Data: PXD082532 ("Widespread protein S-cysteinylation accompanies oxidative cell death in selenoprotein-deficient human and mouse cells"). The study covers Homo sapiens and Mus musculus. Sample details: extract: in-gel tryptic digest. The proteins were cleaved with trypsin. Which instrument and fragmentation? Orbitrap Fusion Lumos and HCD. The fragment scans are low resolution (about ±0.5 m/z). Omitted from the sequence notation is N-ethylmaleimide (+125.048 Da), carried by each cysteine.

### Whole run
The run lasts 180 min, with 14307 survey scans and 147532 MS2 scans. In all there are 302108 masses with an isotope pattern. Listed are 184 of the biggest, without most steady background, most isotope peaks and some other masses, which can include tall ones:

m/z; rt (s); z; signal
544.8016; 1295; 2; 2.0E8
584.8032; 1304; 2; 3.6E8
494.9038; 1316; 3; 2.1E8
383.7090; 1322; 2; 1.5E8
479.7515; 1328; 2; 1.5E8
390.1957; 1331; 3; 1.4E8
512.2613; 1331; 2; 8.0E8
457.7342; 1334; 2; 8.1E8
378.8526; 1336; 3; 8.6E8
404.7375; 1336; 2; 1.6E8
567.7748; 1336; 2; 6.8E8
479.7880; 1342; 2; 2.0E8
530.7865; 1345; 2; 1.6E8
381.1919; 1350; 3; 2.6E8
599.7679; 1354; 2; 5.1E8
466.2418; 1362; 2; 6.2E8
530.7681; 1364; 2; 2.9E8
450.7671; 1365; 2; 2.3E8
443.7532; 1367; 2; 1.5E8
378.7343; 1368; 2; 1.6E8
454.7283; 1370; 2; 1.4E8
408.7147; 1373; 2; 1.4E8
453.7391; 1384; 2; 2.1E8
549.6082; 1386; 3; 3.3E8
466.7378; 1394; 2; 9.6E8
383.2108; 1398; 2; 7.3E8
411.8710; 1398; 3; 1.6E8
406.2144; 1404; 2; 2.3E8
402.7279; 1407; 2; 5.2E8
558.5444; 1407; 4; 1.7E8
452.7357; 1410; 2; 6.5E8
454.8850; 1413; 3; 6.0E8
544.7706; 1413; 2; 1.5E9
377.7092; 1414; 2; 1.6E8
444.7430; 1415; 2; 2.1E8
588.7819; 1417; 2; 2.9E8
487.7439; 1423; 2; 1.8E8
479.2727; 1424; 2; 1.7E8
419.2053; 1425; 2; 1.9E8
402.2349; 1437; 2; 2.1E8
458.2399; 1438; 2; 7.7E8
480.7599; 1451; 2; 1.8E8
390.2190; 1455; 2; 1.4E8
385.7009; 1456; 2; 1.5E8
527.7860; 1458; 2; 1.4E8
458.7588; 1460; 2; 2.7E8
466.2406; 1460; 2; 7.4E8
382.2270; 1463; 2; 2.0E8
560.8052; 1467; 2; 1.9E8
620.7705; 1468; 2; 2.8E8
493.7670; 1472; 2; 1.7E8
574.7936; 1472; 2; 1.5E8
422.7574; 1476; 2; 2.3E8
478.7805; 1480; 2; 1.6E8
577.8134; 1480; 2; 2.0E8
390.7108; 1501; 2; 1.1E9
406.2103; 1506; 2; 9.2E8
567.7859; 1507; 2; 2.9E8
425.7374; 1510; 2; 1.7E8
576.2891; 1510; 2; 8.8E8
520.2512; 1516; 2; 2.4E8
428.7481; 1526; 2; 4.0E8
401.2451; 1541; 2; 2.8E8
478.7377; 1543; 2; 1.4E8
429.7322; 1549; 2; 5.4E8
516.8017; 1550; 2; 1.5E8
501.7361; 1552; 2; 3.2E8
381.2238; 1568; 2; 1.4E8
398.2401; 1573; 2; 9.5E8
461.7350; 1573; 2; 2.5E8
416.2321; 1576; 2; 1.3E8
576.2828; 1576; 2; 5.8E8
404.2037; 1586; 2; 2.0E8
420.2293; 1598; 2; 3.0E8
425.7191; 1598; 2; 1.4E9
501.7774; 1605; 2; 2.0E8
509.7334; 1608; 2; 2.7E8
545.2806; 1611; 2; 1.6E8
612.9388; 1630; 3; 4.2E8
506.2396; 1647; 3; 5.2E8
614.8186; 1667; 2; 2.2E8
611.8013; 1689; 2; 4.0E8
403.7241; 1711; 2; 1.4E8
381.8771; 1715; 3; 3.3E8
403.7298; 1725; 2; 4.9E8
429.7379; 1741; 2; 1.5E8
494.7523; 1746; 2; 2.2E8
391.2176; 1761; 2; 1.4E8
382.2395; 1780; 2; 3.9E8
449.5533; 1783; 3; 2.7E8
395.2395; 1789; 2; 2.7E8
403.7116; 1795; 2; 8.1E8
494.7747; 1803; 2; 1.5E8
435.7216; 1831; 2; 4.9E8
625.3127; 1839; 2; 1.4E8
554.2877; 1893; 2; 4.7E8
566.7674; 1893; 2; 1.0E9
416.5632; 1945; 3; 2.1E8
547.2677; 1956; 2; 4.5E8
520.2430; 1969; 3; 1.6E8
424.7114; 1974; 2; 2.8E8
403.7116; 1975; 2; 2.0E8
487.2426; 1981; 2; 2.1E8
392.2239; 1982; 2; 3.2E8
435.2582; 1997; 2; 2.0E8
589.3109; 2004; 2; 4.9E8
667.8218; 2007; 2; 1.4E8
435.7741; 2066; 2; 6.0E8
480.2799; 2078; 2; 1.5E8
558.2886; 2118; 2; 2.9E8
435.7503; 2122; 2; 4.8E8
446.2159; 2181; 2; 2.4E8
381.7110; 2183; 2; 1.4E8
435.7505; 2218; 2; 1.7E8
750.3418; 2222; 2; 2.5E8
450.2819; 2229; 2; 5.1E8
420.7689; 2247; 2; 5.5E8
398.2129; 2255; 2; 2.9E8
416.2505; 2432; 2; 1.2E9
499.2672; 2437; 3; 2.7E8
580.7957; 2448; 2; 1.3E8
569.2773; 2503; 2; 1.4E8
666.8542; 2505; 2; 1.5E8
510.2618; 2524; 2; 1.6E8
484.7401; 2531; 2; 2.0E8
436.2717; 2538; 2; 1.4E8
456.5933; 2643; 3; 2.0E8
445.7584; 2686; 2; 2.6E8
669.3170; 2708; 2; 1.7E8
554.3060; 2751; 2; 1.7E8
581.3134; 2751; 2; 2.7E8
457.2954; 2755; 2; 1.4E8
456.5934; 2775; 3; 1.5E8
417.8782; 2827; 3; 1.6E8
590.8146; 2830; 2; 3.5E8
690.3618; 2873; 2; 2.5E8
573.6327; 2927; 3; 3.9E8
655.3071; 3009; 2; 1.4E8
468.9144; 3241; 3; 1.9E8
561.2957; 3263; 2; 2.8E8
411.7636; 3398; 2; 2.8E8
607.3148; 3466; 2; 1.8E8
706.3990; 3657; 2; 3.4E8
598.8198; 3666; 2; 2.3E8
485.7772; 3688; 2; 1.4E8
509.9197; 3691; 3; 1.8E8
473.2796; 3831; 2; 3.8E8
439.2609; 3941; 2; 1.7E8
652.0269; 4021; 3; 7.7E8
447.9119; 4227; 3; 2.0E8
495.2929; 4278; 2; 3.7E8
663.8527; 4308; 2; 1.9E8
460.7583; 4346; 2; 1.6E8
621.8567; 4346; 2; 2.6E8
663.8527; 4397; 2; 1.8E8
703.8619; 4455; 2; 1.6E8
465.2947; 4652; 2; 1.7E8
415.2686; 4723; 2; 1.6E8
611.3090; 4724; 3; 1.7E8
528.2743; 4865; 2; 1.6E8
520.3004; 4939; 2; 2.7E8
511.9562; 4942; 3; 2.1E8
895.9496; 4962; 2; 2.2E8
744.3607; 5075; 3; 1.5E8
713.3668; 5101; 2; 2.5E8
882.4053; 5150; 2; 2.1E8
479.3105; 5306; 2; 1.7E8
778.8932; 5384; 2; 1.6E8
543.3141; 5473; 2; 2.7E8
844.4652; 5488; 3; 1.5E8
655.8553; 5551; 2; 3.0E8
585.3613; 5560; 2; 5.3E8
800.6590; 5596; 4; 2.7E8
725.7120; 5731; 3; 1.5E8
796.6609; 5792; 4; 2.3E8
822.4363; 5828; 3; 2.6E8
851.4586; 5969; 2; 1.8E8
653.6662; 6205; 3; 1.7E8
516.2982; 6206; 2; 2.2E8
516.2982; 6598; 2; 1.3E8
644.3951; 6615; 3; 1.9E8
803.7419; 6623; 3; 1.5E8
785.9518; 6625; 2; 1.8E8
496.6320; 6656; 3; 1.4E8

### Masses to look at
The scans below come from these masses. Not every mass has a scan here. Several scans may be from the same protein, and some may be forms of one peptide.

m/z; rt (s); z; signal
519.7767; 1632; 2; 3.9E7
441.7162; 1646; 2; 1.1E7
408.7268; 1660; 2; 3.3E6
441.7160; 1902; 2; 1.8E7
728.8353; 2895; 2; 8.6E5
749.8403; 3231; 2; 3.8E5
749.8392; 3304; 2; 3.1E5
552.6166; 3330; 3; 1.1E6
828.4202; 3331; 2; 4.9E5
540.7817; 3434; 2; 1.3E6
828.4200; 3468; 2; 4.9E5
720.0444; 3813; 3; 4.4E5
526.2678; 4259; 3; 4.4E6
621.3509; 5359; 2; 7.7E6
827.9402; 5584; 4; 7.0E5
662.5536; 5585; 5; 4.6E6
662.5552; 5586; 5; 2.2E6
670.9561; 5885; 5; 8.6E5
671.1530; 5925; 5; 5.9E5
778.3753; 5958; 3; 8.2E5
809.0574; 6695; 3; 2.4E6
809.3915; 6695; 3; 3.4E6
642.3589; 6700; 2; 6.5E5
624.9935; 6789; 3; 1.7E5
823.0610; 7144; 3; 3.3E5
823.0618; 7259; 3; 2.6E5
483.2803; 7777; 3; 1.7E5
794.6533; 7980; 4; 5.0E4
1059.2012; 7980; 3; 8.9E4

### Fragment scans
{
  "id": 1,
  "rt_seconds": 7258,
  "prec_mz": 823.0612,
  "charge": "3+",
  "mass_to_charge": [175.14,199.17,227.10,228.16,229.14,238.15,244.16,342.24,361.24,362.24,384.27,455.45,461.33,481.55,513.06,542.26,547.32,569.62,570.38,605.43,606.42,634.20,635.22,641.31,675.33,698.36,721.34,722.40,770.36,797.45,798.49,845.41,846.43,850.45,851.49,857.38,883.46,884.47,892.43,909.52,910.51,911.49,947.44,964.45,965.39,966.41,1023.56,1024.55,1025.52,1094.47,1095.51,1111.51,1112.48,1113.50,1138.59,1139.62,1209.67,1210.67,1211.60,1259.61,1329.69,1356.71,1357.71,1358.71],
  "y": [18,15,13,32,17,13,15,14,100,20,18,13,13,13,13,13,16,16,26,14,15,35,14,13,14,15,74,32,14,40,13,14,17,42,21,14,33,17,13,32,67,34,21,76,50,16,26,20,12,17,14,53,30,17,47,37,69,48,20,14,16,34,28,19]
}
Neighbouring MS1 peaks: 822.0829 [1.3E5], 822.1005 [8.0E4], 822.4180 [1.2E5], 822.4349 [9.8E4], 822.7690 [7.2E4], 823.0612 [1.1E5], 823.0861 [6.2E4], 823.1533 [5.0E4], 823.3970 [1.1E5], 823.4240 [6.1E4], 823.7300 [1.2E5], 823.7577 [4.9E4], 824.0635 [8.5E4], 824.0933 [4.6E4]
Proposed sequence: no reliable match

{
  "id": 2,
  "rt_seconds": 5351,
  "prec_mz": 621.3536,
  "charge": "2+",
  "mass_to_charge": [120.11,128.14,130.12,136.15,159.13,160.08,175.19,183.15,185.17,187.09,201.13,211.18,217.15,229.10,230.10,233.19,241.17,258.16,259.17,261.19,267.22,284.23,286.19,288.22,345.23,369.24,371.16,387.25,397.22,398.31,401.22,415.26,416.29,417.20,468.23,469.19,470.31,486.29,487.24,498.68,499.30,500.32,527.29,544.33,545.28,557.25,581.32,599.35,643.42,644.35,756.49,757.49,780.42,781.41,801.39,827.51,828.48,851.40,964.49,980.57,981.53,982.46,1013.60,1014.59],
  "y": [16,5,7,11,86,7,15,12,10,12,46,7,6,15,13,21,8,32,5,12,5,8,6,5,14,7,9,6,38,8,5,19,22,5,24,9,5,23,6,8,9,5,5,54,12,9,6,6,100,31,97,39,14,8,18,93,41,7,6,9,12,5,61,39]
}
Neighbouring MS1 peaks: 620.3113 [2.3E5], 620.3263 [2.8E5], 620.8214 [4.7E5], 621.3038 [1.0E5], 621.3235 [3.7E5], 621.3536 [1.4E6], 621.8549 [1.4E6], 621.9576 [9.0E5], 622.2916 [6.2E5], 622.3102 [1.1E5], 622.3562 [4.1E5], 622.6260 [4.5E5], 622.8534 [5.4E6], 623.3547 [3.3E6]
Proposed sequence: EVWALVQAGIR
How sure: 99%
Marked peaks: 159.13 -> imm. W | 175.19 -> y1 | 201.13 -> a2 | 211.18 -> b2-H2O | 229.10 -> b2 | 288.22 -> y2 | 345.23 -> y3 | 387.25 -> a3 | 397.22 -> b3-H2O | 415.26 -> b3 | 416.29 -> y4 | 417.20 -> y4 isotope | 468.23 -> b4-H2O | 469.19 -> b4-H2O isotope | 486.29 -> b4 | 487.24 -> b4 isotope | 527.29 -> y5-NH3 | 544.33 -> y5 | 545.28 -> y5 isotope | 581.32 -> b5-H2O | 599.35 -> b5 | 643.42 -> y6 | 644.35 -> y6 isotope | 756.49 -> y7 | 757.49 -> y7 isotope | 827.51 -> y8 | 828.48 -> y8 isotope | 1013.60 -> y9 | 1014.59 -> y9 isotope

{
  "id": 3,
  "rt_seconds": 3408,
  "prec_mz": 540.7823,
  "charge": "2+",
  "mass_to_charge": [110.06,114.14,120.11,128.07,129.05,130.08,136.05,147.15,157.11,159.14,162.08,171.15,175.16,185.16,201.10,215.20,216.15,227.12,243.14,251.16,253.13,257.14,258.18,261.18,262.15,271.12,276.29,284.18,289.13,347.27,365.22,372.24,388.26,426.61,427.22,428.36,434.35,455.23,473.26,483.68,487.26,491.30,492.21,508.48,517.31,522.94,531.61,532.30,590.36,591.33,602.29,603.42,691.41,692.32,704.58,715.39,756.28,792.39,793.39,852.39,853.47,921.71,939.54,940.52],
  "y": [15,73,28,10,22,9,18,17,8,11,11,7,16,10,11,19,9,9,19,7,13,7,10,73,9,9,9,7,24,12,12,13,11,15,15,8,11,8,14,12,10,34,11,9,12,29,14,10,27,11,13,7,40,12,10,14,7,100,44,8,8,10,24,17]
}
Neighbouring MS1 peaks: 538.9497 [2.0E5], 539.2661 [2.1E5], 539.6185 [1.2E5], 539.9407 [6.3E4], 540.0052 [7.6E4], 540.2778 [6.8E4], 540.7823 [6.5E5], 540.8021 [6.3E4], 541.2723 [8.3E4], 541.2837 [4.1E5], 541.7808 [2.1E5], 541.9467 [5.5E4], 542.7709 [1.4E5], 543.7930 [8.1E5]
Proposed sequence: (ac)-VFTTVGSAEK
How sure: 85%
Marked peaks: 114.14 -> a1 | 120.11 -> imm. F | 129.05 -> y1-H2O | 147.15 -> y1 | 258.18 -> y2-H2O | 261.18 -> a2 | 271.12 -> b2-H2O | 276.29 -> y2 | 289.13 -> b2 | 347.27 -> y3 | 372.24 -> b3-H2O | 434.35 -> y4 | 473.26 -> b4-H2O or y5-H2O | 491.30 -> y5 or b4 | 590.36 -> y6 or b5 | 691.41 -> y7 | 692.32 -> y7 isotope | 792.39 -> y8 | 793.39 -> y8 isotope | 939.54 -> y9 | 940.52 -> y9 isotope

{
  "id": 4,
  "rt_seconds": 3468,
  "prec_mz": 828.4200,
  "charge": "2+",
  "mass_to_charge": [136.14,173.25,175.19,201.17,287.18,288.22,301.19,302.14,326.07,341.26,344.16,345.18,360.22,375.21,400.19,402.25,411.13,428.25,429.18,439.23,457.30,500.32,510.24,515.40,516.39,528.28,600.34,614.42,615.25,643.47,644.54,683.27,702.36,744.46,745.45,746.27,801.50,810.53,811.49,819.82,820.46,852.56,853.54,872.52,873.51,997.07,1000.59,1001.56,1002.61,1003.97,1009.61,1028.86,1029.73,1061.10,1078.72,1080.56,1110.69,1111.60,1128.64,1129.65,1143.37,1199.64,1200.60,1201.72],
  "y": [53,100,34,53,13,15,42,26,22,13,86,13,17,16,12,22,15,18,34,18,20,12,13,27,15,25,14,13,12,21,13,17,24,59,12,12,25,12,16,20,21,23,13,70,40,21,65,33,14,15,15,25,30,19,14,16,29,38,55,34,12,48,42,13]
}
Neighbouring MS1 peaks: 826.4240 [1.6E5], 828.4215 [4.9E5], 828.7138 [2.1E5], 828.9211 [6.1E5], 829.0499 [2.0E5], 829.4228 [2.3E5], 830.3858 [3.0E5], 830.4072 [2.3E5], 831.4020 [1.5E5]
Proposed sequence: (ac)-EDGLAQQQTQLNLR
How sure: 75%
Marked peaks: 175.19 -> y1 | 287.18 -> b2 | 288.22 -> y2 | 326.07 -> b3-H2O | 344.16 -> b3 | 402.25 -> y3 | 429.18 -> a4 | 439.23 -> b4-H2O | 457.30 -> b4 | 500.32 -> a5 | 510.24 -> b5-H2O | 515.40 -> y4 | 528.28 -> b5 | 600.34 -> y10 2+ | 643.47 -> y5 | 744.46 -> y6 | 745.45 -> y6 isotope | 872.52 -> y7 | 873.51 -> y7 isotope | 1000.59 -> y8 | 1001.56 -> y8 isotope | 1128.64 -> y9 | 1129.65 -> y9 isotope | 1199.64 -> y10 | 1200.60 -> y10 isotope

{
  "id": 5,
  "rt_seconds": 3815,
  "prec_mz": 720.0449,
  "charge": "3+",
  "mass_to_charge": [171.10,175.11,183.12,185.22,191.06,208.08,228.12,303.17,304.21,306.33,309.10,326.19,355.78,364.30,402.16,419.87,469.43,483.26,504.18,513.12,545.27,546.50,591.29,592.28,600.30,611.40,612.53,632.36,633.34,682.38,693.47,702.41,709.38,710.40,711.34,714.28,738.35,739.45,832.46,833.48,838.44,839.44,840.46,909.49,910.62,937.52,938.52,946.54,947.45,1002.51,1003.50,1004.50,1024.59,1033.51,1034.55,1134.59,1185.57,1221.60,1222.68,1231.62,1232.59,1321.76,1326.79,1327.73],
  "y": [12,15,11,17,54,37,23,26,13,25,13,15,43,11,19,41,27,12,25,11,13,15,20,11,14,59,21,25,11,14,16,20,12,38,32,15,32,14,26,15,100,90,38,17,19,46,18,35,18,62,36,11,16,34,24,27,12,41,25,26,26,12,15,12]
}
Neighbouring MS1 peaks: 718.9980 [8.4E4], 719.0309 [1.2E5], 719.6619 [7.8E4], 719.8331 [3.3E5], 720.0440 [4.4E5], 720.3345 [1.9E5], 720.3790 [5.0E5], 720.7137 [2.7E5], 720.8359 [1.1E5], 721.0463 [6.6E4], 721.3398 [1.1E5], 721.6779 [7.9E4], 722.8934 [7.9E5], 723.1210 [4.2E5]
Proposed sequence: (ac)-RQGVQVQVSTSNISSLEGAR
How sure: 85%
Marked peaks: 171.10 -> a1 | 175.11 -> y1 | 228.12 -> y2-H2O | 303.17 -> y3 | 306.33 -> b5 2+ | 309.10 -> b2-H2O | 355.78 -> b6 2+ | 419.87 -> b7 2+ | 469.43 -> b8 2+ | 483.26 -> b4 | 545.27 -> y5 | 611.40 -> y12 2+ or b5 | 632.36 -> y6 | 633.34 -> y6 isotope | 682.38 -> a6 | 710.40 -> b6 | 714.28 -> precursor-H2O 3+ | 832.46 -> y8 | 833.48 -> y8 isotope | 838.44 -> b7 or y16 2+ | 909.49 -> a8 | 937.52 -> b8 | 938.52 -> b8 isotope | 946.54 -> y9 | 947.45 -> y9 isotope | 1024.59 -> b9 | 1033.51 -> y10 | 1034.55 -> y10 isotope | 1134.59 -> y11 | 1221.60 -> y12 | 1222.68 -> y12 isotope | 1326.79 -> b12 | 1327.73 -> b12 isotope

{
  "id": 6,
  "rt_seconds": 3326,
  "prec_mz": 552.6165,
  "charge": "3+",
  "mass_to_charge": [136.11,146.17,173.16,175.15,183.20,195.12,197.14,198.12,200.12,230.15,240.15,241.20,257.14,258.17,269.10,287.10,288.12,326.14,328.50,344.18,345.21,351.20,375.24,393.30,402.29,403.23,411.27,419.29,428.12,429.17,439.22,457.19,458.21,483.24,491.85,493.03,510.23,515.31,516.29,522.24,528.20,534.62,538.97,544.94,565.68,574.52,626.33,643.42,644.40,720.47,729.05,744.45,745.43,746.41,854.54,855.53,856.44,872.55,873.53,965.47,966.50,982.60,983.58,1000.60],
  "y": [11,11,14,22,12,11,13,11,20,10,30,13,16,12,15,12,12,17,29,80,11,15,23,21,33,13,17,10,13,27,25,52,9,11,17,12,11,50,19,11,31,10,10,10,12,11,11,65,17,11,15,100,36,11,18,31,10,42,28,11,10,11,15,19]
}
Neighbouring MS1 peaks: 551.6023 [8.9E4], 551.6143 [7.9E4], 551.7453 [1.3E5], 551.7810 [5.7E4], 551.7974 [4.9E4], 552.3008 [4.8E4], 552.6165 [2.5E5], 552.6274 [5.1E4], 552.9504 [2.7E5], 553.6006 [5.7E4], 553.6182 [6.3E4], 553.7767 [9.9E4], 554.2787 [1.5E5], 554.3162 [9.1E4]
Proposed sequence: (ac)-EDGLAQQQTQLNLR
How sure: 85%
Marked peaks: 175.15 -> y1 | 269.10 -> b2-H2O | 287.10 -> b2 | 326.14 -> b3-H2O | 344.18 -> b3 | 402.29 -> y3 | 439.22 -> b4-H2O | 457.19 -> b4 | 458.21 -> b4 isotope | 510.23 -> b5-H2O | 515.31 -> y4 | 516.29 -> y4 isotope | 528.20 -> b5 | 643.42 -> y5 | 644.40 -> y5 isotope | 744.45 -> y6 | 745.43 -> y6 isotope | 855.53 -> y7-NH3 | 856.44 -> y7-NH3 isotope | 872.55 -> y7 | 873.53 -> y7 isotope | 983.58 -> y8-NH3 | 1000.60 -> y8

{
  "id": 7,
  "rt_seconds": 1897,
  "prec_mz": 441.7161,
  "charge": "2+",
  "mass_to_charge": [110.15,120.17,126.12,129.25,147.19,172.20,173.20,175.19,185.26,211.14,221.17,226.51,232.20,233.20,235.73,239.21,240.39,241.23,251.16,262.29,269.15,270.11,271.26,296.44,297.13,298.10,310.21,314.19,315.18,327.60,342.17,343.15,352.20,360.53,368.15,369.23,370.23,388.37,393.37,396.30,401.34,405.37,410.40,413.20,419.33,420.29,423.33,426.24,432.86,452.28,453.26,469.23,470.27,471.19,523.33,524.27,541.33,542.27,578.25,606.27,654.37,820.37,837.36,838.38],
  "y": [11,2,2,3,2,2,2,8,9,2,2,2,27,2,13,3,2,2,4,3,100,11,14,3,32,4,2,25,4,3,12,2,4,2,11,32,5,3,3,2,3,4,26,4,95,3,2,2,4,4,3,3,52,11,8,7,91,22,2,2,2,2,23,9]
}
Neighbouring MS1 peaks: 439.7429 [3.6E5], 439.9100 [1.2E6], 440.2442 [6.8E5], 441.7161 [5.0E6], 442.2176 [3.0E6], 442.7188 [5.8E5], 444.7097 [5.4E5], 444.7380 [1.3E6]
Proposed sequence: CLATHGR
How sure: 99%
Marked peaks: 110.15 -> imm. H | 175.19 -> y1 | 232.20 -> y2 | 235.73 -> y4 2+ | 271.26 -> y5 2+ | 314.19 -> a2 | 342.17 -> b2 | 352.20 -> y3-NH3 | 369.23 -> y3 | 370.23 -> y3 isotope | 413.20 -> b3 | 432.86 -> precursor-H2O 2+ | 452.28 -> y4-H2O | 470.27 -> y4 | 471.19 -> y4 isotope | 523.33 -> y5-H2O | 541.33 -> y5 | 542.27 -> y5 isotope | 654.37 -> y6

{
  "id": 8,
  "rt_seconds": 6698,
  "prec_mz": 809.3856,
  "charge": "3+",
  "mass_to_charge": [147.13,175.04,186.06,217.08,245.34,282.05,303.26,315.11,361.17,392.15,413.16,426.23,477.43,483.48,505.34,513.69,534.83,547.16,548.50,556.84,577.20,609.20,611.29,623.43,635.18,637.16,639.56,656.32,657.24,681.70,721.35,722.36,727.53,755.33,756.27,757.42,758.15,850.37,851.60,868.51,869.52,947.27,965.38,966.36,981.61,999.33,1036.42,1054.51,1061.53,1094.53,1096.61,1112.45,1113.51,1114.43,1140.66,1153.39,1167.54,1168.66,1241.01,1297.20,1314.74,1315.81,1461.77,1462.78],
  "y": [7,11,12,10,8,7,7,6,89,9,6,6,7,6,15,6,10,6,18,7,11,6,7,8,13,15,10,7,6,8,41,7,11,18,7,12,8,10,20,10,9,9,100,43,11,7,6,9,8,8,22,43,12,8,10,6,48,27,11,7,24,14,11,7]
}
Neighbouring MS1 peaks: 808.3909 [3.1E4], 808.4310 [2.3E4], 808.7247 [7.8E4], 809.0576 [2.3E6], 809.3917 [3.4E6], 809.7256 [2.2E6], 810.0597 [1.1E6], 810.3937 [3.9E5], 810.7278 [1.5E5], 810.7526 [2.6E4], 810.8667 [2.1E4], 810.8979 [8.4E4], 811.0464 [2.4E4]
Proposed sequence: NVTFHGVLLDAFFN(deam)ESSADWR
How sure: 90%
Marked peaks: 175.04 -> y1 | 186.06 -> a2 | 315.11 -> b3 | 361.17 -> y2 | 547.16 -> y4 | 556.84 -> y9 2+ | 656.32 -> b6 | 721.35 -> y6 | 755.33 -> b7 | 756.27 -> b7 isotope | 850.37 -> y7 | 868.51 -> b8 | 965.38 -> y8 | 966.36 -> y8 isotope | 981.61 -> b9 | 1094.53 -> y9-H2O | 1096.61 -> b10 | 1112.45 -> y9 | 1113.51 -> y9 isotope | 1167.54 -> b11 | 1168.66 -> b11 isotope | 1314.74 -> b12 | 1315.81 -> b12 isotope | 1461.77 -> b13 | 1462.78 -> b13 isotope

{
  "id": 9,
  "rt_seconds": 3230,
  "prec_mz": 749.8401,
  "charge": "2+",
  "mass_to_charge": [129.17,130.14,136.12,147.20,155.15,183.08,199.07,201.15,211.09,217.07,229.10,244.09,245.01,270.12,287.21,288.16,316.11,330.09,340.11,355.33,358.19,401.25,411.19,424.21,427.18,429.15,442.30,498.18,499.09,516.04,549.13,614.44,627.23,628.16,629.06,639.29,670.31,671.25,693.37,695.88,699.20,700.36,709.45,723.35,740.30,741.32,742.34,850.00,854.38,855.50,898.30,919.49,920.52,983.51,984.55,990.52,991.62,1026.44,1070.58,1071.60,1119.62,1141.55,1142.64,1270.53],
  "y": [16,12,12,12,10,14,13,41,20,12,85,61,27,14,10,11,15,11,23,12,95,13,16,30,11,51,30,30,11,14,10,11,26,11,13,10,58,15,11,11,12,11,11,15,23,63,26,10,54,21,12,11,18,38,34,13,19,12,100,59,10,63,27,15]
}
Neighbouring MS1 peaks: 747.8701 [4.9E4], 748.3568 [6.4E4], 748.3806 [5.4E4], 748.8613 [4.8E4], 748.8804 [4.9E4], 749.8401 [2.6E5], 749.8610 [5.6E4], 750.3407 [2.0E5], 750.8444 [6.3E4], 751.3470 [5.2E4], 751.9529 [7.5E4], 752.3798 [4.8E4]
Proposed sequence: (ac)-ADEASELACPTPK
How sure: 75%
Marked peaks: 129.17 -> y1-H2O | 147.20 -> y1 | 201.15 -> a2 | 211.09 -> b2-H2O | 229.10 -> b2 | 244.09 -> y2 | 330.09 -> a3 | 340.11 -> b3-H2O | 358.19 -> b3 | 401.25 -> a4 | 411.19 -> b4-H2O | 424.21 -> y4-H2O | 429.15 -> b4 | 442.30 -> y4 | 498.18 -> b5-H2O | 499.09 -> b5-H2O isotope | 627.23 -> b6-H2O | 628.16 -> b6-H2O isotope | 670.31 -> y5 | 671.25 -> y5 isotope | 693.37 -> y12 2+ | 723.35 -> y6-H2O | 740.30 -> b7-H2O | 741.32 -> y6 | 742.34 -> y6 isotope | 854.38 -> y7 | 855.50 -> y7 isotope | 983.51 -> y8 | 1070.58 -> y9 | 1071.60 -> y9 isotope | 1141.55 -> y10 | 1142.64 -> y10 isotope | 1270.53 -> y11

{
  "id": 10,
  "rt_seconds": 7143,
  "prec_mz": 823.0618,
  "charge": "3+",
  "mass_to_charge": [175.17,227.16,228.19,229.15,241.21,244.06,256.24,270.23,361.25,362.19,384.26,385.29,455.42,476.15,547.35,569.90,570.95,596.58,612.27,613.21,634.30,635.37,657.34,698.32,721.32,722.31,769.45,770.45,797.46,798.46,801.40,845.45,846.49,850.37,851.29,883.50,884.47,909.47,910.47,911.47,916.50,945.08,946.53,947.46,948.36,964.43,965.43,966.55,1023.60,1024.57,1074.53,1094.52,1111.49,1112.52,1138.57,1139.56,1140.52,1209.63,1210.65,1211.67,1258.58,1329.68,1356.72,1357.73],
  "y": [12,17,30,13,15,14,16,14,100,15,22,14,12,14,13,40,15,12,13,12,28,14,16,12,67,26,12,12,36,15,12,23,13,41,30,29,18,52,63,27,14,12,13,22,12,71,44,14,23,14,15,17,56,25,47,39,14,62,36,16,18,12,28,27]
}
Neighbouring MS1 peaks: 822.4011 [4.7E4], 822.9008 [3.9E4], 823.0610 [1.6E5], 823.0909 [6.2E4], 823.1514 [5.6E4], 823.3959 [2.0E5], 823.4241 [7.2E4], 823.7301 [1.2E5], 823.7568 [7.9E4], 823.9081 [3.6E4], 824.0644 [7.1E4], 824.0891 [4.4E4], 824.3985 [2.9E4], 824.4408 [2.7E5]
Proposed sequence: no peptide assigned

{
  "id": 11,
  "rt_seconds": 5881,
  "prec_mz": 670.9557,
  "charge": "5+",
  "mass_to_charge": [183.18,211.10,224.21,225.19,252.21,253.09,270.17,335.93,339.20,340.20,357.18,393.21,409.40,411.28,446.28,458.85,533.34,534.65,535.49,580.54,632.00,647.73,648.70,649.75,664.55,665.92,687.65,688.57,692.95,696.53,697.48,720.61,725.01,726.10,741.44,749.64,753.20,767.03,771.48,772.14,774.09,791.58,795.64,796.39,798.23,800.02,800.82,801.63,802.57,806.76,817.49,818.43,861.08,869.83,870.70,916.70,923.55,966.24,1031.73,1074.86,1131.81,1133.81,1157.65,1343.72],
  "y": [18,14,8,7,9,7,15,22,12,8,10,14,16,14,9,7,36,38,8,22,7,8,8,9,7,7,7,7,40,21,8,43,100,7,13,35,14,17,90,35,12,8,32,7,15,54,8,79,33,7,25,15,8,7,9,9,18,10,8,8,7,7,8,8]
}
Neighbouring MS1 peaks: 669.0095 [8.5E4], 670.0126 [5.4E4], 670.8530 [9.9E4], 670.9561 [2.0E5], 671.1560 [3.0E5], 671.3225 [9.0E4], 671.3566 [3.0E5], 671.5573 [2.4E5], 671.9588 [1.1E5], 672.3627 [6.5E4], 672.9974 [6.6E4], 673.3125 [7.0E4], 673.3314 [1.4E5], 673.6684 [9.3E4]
Proposed sequence: (ac)-LNSVQSSERPLFLVHPIEGSTTVFHSLASR
How sure: 35%
Marked peaks: 252.21 -> b2-H2O | 270.17 -> b2 | 335.93 -> y6 2+ | 339.20 -> b3-H2O | 357.18 -> b3 | 409.40 -> y7 2+ | 446.28 -> y4 | 458.85 -> y8 2+ | 533.34 -> y5 | 534.65 -> y15 3+ | 580.54 -> y16 3+ | 632.00 -> y12 2+ | 696.53 -> y13 2+ | 741.44 -> b7-NH3 | 753.20 -> y14 2+ | 801.63 -> y15 2+ | 817.49 -> y7 | 818.43 -> y7 isotope | 861.08 -> y16-H2O 2+ | 869.83 -> y16 2+ | 916.70 -> y8 | 966.24 -> y26 3+

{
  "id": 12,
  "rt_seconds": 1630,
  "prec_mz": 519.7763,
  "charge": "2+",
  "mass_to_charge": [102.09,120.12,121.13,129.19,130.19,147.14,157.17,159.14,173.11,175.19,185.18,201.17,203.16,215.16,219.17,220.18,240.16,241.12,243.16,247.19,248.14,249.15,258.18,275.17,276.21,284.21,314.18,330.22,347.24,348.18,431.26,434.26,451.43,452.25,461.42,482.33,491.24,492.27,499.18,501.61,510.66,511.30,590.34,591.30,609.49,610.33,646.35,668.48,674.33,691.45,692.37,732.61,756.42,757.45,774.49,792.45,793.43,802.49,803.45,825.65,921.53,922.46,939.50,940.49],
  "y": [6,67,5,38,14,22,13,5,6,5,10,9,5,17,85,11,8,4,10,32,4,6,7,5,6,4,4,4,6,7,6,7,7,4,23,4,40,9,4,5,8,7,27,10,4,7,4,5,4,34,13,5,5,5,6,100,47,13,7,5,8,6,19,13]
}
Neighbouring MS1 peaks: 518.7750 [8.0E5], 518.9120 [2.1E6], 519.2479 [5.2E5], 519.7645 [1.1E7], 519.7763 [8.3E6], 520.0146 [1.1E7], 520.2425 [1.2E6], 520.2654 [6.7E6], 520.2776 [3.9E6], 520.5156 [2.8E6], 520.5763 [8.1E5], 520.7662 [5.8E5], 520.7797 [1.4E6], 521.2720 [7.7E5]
Against scan 3, this peptide measures about 42.01 Da lighter. Shared peaks include that scan's y1, y2, y3, y4, y7, y8 and y9. Moved by the same mass: scan 3's b2 to 247.19.
Proposed sequence: VFTTVGSAEK
How sure: 99%
Marked peaks: 120.12 -> imm. F | 129.19 -> y1-H2O | 147.14 -> y1 | 219.17 -> a2 | 247.19 -> b2 | 258.18 -> y2-H2O | 276.21 -> y2 | 347.24 -> y3 | 348.18 -> b3 | 431.26 -> b4-H2O | 434.26 -> y4 | 461.42 -> y9-H2O 2+ | 491.24 -> y5 | 492.27 -> y5 isotope | 510.66 -> precursor-H2O 2+ | 590.34 -> y6 | 591.30 -> y6 isotope | 691.45 -> y7 | 774.49 -> y8-H2O | 792.45 -> y8 | 793.43 -> y8 isotope | 921.53 -> y9-H2O | 939.50 -> y9 | 940.49 -> y9 isotope

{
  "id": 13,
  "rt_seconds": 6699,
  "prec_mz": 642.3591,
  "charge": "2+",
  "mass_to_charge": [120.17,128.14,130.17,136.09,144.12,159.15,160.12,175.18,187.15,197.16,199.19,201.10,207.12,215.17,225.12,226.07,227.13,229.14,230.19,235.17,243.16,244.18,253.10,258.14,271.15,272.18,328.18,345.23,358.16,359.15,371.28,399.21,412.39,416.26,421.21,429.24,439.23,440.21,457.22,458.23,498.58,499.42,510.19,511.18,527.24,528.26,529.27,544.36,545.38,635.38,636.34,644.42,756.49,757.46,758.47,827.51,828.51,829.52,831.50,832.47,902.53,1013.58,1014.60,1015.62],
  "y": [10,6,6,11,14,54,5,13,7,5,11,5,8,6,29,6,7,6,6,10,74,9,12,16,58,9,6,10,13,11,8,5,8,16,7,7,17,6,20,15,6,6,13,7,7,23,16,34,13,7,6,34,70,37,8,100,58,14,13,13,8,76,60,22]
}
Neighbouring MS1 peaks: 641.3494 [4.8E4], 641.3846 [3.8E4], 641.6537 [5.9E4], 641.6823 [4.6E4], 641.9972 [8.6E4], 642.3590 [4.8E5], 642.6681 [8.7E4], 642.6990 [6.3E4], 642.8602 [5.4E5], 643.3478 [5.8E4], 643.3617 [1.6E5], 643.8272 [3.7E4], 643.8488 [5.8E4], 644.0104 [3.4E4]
Relative to scan 2, the neutral mass is about 42.01 Da heavier. The peaks in common include that scan's y1, y3, y4, y5, y7, y8 and y9. Shifted by that mass: that scan's b2 to 271.15, b3 to 457.22, b4 to 528.26.
Proposed sequence: (ac)-EVWALVQAGIR
How sure: 65%
Marked peaks: 144.12 -> a1 | 159.15 -> imm. W | 175.18 -> y1 | 243.16 -> a2 | 253.10 -> b2-H2O | 271.15 -> b2 | 328.18 -> y3-NH3 | 345.23 -> y3 | 399.21 -> y4-NH3 | 416.26 -> y4 | 429.24 -> a3 | 439.23 -> b3-H2O | 457.22 -> b3 | 510.19 -> b4-H2O | 527.24 -> y5-NH3 | 528.26 -> b4 | 544.36 -> y5 | 545.38 -> y5 isotope | 756.49 -> y7 | 757.46 -> y7 isotope | 827.51 -> y8 | 828.51 -> y8 isotope | 1013.58 -> y9 | 1014.60 -> y9 isotope

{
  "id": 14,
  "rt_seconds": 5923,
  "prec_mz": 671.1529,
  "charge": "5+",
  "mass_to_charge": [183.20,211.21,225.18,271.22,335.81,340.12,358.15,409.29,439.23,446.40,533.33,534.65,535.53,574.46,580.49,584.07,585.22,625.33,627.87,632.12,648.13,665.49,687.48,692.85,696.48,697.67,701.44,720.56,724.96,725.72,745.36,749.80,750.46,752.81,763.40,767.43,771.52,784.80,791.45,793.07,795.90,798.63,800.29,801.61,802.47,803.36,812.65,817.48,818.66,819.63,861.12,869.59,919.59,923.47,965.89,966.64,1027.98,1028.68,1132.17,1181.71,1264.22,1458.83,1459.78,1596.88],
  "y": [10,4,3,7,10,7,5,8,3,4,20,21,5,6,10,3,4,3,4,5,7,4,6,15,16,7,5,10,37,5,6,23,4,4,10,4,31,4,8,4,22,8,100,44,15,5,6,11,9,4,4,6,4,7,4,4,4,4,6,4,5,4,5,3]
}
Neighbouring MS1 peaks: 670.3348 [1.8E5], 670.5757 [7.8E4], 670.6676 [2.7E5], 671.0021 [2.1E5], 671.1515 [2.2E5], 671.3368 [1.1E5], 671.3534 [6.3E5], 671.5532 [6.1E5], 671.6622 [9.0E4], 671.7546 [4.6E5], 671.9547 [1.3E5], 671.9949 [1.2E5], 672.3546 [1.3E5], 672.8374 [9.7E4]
Proposed sequence: (carb)-LNSVQSSERPLFLVHPIEGSTTVFHSLASR
How sure: 85%
Marked peaks: 271.22 -> b2 | 335.81 -> y6 2+ | 340.12 -> b3-H2O | 358.15 -> b3 | 409.29 -> y7 2+ | 439.23 -> b4-H2O | 446.40 -> y4 | 533.33 -> y5 | 534.65 -> y15 3+ | 580.49 -> y16 3+ | 585.22 -> b5 | 627.87 -> b11 2+ | 696.48 -> y13 2+ | 701.44 -> b12 2+ | 801.61 -> y15 2+ | 817.48 -> y7 | 919.59 -> y17 2+ | 1596.88 -> b14-NH3

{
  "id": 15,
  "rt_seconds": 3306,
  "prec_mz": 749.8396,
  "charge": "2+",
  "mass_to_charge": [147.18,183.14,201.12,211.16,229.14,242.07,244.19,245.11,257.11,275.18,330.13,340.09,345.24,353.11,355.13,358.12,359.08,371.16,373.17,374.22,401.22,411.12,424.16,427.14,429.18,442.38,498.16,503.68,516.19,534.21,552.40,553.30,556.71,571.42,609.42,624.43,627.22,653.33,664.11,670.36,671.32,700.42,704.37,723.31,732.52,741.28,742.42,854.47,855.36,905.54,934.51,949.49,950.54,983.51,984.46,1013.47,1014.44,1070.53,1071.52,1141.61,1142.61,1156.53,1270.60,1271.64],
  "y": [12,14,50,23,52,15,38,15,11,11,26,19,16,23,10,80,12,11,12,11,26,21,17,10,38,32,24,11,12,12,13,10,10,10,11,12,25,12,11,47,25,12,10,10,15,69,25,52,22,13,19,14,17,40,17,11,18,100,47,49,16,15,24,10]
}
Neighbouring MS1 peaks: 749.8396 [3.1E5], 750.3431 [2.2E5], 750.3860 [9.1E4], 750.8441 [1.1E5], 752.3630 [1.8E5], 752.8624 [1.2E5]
Proposed sequence: (ac)-ADEASELACPTPK
How sure: 80%
Marked peaks: 147.18 -> y1 | 201.12 -> a2 | 211.16 -> b2-H2O | 229.14 -> b2 | 244.19 -> y2 | 330.13 -> a3 | 340.09 -> b3-H2O | 345.24 -> y3 | 358.12 -> b3 | 359.08 -> b3 isotope | 371.16 -> y6 2+ | 401.22 -> a4 | 411.12 -> b4-H2O | 429.18 -> b4 | 442.38 -> y4 | 498.16 -> b5-H2O | 516.19 -> b5 | 571.42 -> y10 2+ | 627.22 -> b6-H2O | 653.33 -> y5-NH3 | 670.36 -> y5 | 671.32 -> y5 isotope | 854.47 -> y7 | 855.36 -> y7 isotope | 983.51 -> y8 | 984.46 -> y8 isotope | 1070.53 -> y9 | 1071.52 -> y9 isotope | 1141.61 -> y10 | 1142.61 -> y10 isotope | 1270.60 -> y11 | 1271.64 -> y11 isotope

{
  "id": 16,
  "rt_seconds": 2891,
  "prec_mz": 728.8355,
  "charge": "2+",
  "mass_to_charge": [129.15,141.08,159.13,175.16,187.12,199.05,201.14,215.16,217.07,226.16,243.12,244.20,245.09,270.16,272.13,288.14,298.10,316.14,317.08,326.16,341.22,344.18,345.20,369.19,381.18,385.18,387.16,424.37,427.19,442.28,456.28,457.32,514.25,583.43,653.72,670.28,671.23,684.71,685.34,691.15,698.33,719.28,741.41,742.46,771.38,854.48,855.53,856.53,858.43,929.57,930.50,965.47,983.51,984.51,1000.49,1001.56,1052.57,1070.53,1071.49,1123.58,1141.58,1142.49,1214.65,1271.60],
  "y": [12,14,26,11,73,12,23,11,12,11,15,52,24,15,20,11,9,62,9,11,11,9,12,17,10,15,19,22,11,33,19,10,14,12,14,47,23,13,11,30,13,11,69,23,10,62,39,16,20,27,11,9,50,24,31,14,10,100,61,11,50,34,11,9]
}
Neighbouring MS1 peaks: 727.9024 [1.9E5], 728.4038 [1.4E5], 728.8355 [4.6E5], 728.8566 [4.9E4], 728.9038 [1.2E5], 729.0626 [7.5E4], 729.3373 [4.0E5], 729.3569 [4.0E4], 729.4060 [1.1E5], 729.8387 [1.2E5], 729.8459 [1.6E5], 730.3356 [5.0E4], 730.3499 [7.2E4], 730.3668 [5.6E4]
Proposed sequence: ADEASELACPTPK
How sure: 99%
Marked peaks: 129.15 -> y1-H2O | 159.13 -> a2 | 187.12 -> b2 | 226.16 -> y2-H2O | 244.20 -> y2 | 288.14 -> a3 | 298.10 -> b3-H2O | 316.14 -> b3 | 345.20 -> y3 | 369.19 -> b4-H2O | 387.16 -> b4 | 442.28 -> y4 | 456.28 -> b5-H2O | 670.28 -> y5 | 671.23 -> y5 isotope | 698.33 -> b7-H2O | 741.41 -> y6 | 742.46 -> y6 isotope | 854.48 -> y7 | 855.53 -> y7 isotope | 965.47 -> y8-H2O | 983.51 -> y8 | 984.51 -> y8 isotope | 1052.57 -> y9-H2O | 1070.53 -> y9 | 1071.49 -> y9 isotope | 1123.58 -> y10-H2O | 1141.58 -> y10 | 1142.49 -> y10 isotope

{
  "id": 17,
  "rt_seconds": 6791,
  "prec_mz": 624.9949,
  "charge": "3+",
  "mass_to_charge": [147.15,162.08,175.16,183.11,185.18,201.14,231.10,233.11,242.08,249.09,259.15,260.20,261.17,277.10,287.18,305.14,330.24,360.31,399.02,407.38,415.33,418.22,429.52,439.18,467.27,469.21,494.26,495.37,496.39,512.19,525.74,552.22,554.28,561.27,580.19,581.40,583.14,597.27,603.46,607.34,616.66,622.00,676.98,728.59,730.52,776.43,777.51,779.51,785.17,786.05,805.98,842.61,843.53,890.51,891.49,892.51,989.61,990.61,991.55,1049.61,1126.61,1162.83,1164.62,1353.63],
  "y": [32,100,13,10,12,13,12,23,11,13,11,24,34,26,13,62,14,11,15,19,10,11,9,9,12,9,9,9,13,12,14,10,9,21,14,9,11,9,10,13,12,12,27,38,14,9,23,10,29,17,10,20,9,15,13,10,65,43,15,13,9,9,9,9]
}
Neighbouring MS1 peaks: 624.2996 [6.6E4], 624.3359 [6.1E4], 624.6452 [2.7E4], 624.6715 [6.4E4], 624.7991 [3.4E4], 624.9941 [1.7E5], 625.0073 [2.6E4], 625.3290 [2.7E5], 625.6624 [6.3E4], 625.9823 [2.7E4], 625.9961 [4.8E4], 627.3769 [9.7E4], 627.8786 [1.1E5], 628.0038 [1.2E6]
Proposed sequence: (ac)-FDLSQNHPLGMAIFLK
How sure: 85%
Marked peaks: 147.15 -> y1 | 162.08 -> a1 | 260.20 -> y2 | 261.17 -> y4 2+ | 277.10 -> a2 | 305.14 -> b2 | 407.38 -> y3 | 418.22 -> b3 | 495.37 -> y9 2+ | 728.59 -> y13 2+ | 779.51 -> y7 | 785.17 -> y14 2+ | 842.61 -> y15 2+ | 989.61 -> y9 | 990.61 -> y9 isotope | 1126.61 -> y10 | 1353.63 -> b12

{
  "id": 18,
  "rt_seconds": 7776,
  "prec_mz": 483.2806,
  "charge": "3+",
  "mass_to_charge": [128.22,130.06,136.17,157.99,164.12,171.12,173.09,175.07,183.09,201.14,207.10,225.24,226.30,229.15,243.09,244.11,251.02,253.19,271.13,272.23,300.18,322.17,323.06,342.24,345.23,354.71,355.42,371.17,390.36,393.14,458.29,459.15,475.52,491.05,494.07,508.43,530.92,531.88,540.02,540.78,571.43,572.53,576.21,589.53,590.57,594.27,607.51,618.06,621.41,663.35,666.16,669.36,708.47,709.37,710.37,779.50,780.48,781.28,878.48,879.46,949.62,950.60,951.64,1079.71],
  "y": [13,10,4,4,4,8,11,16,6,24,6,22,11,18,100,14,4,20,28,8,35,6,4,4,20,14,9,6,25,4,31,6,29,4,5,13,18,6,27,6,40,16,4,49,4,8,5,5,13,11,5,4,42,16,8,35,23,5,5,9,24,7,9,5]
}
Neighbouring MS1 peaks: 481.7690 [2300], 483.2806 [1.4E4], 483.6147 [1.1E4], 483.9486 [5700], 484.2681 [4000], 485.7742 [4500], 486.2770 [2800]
Proposed sequence: (ac)-DLVEAVAHILGIR
How sure: 80%
Marked peaks: 130.06 -> a1 | 157.99 -> b1 | 173.09 -> y3 2+ | 175.07 -> y1 | 243.09 -> a2 | 253.19 -> b2-H2O | 271.13 -> b2 | 342.24 -> a3 | 345.23 -> y3 | 354.71 -> y6 2+ | 390.36 -> y7 2+ | 458.29 -> y4 | 459.15 -> y4 isotope | 475.52 -> y9 2+ | 530.92 -> y10-H2O 2+ | 540.02 -> y10 2+ | 571.43 -> y5 | 572.53 -> y5 isotope | 589.53 -> y11 2+ | 669.36 -> b6 | 708.47 -> y6 | 709.37 -> y6 isotope | 779.50 -> y7 | 878.48 -> y8 | 949.62 -> y9 | 950.60 -> y9 isotope

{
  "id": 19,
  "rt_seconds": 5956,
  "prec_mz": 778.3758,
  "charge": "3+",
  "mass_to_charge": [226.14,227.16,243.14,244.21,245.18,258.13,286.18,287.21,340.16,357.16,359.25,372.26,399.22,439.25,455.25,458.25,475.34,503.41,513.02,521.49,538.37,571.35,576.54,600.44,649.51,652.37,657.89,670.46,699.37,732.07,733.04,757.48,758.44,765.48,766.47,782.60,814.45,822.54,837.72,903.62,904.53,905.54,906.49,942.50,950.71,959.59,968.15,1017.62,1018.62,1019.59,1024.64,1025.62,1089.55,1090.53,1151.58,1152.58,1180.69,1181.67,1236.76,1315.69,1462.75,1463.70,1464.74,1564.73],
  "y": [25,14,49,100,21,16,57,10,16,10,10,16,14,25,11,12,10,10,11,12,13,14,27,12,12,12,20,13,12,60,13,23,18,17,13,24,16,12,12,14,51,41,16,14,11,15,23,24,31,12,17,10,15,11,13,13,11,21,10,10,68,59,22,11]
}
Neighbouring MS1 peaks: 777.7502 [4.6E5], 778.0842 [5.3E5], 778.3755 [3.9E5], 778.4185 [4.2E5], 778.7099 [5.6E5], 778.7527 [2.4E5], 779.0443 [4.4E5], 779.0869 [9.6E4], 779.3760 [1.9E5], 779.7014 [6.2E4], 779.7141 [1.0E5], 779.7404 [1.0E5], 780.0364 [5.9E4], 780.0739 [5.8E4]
Proposed sequence: DGLLENQTPEFFQDVCKPK
How sure: 99%
Marked peaks: 226.14 -> y2-H2O | 244.21 -> y2 | 258.13 -> a3 | 286.18 -> b3 | 372.26 -> y3 | 399.22 -> b4 | 600.44 -> y4 | 699.37 -> y5 | 732.07 -> y11 2+ | 782.60 -> y12 2+ | 814.45 -> y6 | 903.62 -> y14 2+ | 942.50 -> y7 | 968.15 -> y15 2+ | 1024.64 -> y16 2+ | 1089.55 -> y8 | 1090.53 -> y8 isotope | 1236.76 -> y9 | 1462.75 -> y11 | 1463.70 -> y11 isotope

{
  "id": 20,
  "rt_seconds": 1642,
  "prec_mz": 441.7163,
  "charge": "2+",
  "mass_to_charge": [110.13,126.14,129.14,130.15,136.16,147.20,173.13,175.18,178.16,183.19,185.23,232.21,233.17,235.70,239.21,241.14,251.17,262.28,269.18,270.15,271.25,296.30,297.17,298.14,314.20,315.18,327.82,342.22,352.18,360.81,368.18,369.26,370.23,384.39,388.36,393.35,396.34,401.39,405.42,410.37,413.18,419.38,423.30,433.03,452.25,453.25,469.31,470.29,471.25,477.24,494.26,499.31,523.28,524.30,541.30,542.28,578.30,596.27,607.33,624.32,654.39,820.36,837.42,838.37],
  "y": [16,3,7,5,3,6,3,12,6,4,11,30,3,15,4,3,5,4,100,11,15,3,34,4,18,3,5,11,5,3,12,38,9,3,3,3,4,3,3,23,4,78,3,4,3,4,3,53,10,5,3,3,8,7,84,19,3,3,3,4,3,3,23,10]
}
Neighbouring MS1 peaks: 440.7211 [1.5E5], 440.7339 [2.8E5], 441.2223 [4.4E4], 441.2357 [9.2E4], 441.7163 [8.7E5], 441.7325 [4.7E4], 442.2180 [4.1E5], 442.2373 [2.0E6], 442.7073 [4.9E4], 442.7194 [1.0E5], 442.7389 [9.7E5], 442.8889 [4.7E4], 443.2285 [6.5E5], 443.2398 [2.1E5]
The same precursor as scan 7, but 4 min earlier. The peaks in common include scan 7's y1, y2, y3, y4, y4 2+, y5, y5 2+ and y6.
Proposed sequence: CLATHGR
How sure: 99%
Marked peaks: 110.13 -> imm. H | 175.18 -> y1 | 232.21 -> y2 | 235.70 -> y4 2+ | 271.25 -> y5 2+ | 314.20 -> a2 | 342.22 -> b2 | 352.18 -> y3-NH3 | 369.26 -> y3 | 370.23 -> y3 isotope | 413.18 -> b3 | 452.25 -> y4-H2O | 453.25 -> y4-NH3 | 470.29 -> y4 | 471.25 -> y4 isotope | 523.28 -> y5-H2O | 541.30 -> y5 | 542.28 -> y5 isotope | 654.39 -> y6

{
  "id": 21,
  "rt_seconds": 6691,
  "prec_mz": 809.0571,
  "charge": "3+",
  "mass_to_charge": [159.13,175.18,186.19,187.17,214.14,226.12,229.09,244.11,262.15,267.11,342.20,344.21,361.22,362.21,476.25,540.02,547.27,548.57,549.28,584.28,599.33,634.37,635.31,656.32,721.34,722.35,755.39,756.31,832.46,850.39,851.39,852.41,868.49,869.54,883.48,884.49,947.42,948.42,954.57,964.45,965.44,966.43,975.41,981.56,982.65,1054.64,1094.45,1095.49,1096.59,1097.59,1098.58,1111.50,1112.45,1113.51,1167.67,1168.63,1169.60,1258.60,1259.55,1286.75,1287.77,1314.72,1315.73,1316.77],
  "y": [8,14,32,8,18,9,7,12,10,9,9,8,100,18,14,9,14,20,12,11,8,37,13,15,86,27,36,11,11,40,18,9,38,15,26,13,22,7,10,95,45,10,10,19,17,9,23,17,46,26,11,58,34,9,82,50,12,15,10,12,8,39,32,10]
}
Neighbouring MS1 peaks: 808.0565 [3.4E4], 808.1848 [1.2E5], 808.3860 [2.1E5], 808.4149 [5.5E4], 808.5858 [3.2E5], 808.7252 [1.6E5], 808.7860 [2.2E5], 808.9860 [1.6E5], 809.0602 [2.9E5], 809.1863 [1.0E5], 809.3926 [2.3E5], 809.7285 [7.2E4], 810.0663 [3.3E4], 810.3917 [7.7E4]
Compared with scan 8, the neutral mass is about 0.99 Da lighter. Shared peaks include that scan's b10, b11, b12, y1, y2, y4, y6 and y7.
Proposed sequence: NVTFHGVLLDAFFNESSADWR
How sure: 99%
Marked peaks: 159.13 -> imm. W | 175.18 -> y1 | 186.19 -> a2 | 214.14 -> b2 | 344.21 -> y2-NH3 | 361.22 -> y2 | 362.21 -> y2 isotope | 476.25 -> y3 | 540.02 -> b10-H2O 2+ | 547.27 -> y4 | 549.28 -> b10 2+ | 584.28 -> b11 2+ | 599.33 -> b5 | 634.37 -> y5 | 635.31 -> y5 isotope | 656.32 -> b6 | 721.34 -> y6 | 722.35 -> y6 isotope | 755.39 -> b7 | 756.31 -> b7 isotope | 832.46 -> y7-H2O | 850.39 -> y7 | 851.39 -> y7 isotope | 868.49 -> b8 | 869.54 -> b8 isotope | 947.42 -> y8-NH3 | 948.42 -> y8-NH3 isotope | 964.45 -> y8 | 965.44 -> y8 isotope | 975.41 -> b18 2+ | 981.56 -> b9 | 1094.45 -> y9-NH3 | 1095.49 -> y9-NH3 isotope | 1096.59 -> b10 | 1097.59 -> b10 isotope | 1111.50 -> y9 | 1112.45 -> y9 isotope | 1167.67 -> b11 | 1168.63 -> b11 isotope | 1258.60 -> y10 | 1259.55 -> y10 isotope | 1314.72 -> b12 | 1315.73 -> b12 isotope

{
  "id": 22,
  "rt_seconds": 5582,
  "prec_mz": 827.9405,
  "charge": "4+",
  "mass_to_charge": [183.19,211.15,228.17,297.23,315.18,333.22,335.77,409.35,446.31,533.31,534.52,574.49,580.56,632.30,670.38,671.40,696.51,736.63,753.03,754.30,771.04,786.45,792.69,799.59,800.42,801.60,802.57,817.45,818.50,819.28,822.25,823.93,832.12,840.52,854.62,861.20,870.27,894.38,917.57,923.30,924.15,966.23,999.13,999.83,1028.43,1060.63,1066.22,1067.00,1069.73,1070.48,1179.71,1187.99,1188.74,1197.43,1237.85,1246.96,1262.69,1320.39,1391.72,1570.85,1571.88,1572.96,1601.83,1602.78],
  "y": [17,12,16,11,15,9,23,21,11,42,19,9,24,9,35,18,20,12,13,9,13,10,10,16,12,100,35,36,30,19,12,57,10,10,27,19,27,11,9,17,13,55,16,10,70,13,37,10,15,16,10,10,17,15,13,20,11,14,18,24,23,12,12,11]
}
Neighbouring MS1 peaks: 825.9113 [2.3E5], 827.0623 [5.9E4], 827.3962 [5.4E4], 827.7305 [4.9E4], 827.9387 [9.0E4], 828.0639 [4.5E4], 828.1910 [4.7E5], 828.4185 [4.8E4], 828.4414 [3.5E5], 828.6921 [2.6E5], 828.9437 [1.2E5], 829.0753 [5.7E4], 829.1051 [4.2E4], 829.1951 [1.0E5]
Against scan 14, this peptide measures about 43.00 Da lighter. The peaks in common include scan 14's y4, y5, y6 2+, y7, y7 2+, y13 2+, y15 2+ and y16 3+. Shifted by that mass: scan 14's b2 to 228.17.
Proposed sequence: LNSVQSSERPLFLVHPIEGSTTVFHSLASR
How sure: 99%
Marked peaks: 211.15 -> b2-NH3 | 228.17 -> b2 | 297.23 -> b3-H2O | 315.18 -> b3 or y3-H2O | 333.22 -> y3 | 335.77 -> y6 2+ | 409.35 -> y7 2+ | 446.31 -> y4 | 533.31 -> y5 | 580.56 -> y16 3+ | 670.38 -> y6 | 671.40 -> y6 isotope | 696.51 -> y13 2+ | 736.63 -> b13 2+ | 753.03 -> y14 2+ | 801.60 -> y15 2+ | 817.45 -> y7 | 822.25 -> y22 3+ | 854.62 -> b15 2+ | 870.27 -> y16 2+ | 923.30 -> y25 3+ | 966.23 -> y26 3+ | 999.13 -> y27 3+ | 1066.22 -> y29 3+ | 1197.43 -> b22 2+ | 1237.85 -> b23-H2O 2+ | 1246.96 -> b23 2+ | 1262.69 -> y12 | 1320.39 -> b24 2+ | 1391.72 -> y13 | 1570.85 -> b14 | 1571.88 -> b14 isotope | 1601.83 -> y15 | 1602.78 -> y15 isotope

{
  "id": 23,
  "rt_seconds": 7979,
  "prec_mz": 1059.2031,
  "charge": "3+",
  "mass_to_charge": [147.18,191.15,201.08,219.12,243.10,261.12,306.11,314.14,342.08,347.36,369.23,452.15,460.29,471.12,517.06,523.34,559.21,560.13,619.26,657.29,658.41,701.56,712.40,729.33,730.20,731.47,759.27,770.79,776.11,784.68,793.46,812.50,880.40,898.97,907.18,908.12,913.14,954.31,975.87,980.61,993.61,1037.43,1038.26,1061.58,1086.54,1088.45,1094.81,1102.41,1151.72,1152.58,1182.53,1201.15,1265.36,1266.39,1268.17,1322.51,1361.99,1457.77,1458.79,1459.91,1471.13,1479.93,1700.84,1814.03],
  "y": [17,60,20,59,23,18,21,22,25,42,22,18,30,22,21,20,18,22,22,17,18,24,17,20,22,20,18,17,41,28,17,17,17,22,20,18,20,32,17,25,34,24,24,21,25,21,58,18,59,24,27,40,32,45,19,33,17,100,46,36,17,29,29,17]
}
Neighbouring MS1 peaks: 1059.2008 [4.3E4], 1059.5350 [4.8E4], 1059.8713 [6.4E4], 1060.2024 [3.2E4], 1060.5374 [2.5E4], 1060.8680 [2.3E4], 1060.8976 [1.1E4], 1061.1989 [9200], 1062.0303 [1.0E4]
Proposed sequence: M(ox)ASCLEVLDLFLNQPHMVLSSFVLAEK
How sure: 99%
Marked peaks: 147.18 -> y1 | 191.15 -> a2 | 201.08 -> b2-H2O | 219.12 -> b2 | 306.11 -> b3 | 347.36 -> y3 | 460.29 -> y4 | 619.26 -> a5 | 729.33 -> y13 2+ | 784.68 -> y14-H2O 2+ | 793.46 -> y7 | 880.40 -> y8 | 907.18 -> y16 2+ | 980.61 -> y17 2+ | 993.61 -> y9 | 1037.43 -> y18 2+ | 1094.81 -> y19 2+ | 1201.15 -> y21 2+ | 1265.36 -> y22 2+ | 1457.77 -> y13 | 1458.79 -> y13 isotope | 1700.84 -> b14-H2O

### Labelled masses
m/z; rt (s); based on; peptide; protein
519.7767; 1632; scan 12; VFTTVGSAEK; FASN
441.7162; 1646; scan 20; CLATHGR; FASN
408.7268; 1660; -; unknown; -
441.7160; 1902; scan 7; CLATHGR; FASN
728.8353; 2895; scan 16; ADEASELACPTPK; FASN
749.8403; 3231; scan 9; (ac)-ADEASELACPTPK (uncertain); FASN, if the peptide is right
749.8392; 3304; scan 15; (ac)-ADEASELACPTPK (uncertain); FASN, if the peptide is right
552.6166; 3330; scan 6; (ac)-EDGLAQQQTQLNLR; FASN
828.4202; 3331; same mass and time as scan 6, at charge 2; (ac)-EDGLAQQQTQLNLR; FASN
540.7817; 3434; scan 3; (ac)-VFTTVGSAEK; FASN
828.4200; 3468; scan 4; (ac)-EDGLAQQQTQLNLR (uncertain); FASN, if the peptide is right
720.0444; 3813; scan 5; (ac)-RQGVQVQVSTSNISSLEGAR; FASN
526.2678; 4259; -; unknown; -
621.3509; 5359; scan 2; EVWALVQAGIR; FASN
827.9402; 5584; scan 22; LNSVQSSERPLFLVHPIEGSTTVFHSLASR; FASN
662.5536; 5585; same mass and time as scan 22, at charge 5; LNSVQSSERPLFLVHPIEGSTTVFHSLASR; FASN
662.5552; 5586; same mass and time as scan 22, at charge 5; LNSVQSSERPLFLVHPIEGSTTVFHSLASR; FASN
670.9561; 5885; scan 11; (ac)-LNSVQSSERPLFLVHPIEGSTTVFHSLASR (only a guess); FASN, if the peptide is right
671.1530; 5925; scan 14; (carb)-LNSVQSSERPLFLVHPIEGSTTVFHSLASR; FASN
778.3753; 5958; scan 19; DGLLENQTPEFFQDVCKPK; FASN
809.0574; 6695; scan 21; NVTFHGVLLDAFFNESSADWR; FASN
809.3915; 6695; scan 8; NVTFHGVLLDAFFN(deam)ESSADWR; FASN
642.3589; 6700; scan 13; (ac)-EVWALVQAGIR (uncertain); FASN, if the peptide is right
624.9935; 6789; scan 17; (ac)-FDLSQNHPLGMAIFLK; FASN
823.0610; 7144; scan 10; unknown; -
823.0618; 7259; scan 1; unknown; -
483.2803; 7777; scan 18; (ac)-DLVEAVAHILGIR (uncertain); FASN, if the peptide is right
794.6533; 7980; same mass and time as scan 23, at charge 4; M(ox)ASCLEVLDLFLNQPHMVLSSFVLAEK; FASN
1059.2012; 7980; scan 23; M(ox)ASCLEVLDLFLNQPHMVLSSFVLAEK; FASN

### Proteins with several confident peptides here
- Scans 2, 3, 5, 6, 7, 8, 12, 14, 16, 17, 19, 20, 21, 22 and 23: 11 peptides of Fatty acid synthase (FASN, P49327, Homo sapiens). These scans cover residues 1695-1704, 1759-1765, 1772-1819, 1934-1953, 1977-1995, 2088-2114, 2194-2220 and 2234-2263 of its 2511 residues. Scans 4, 9, 11, 13, 15 and 18 may belong here too.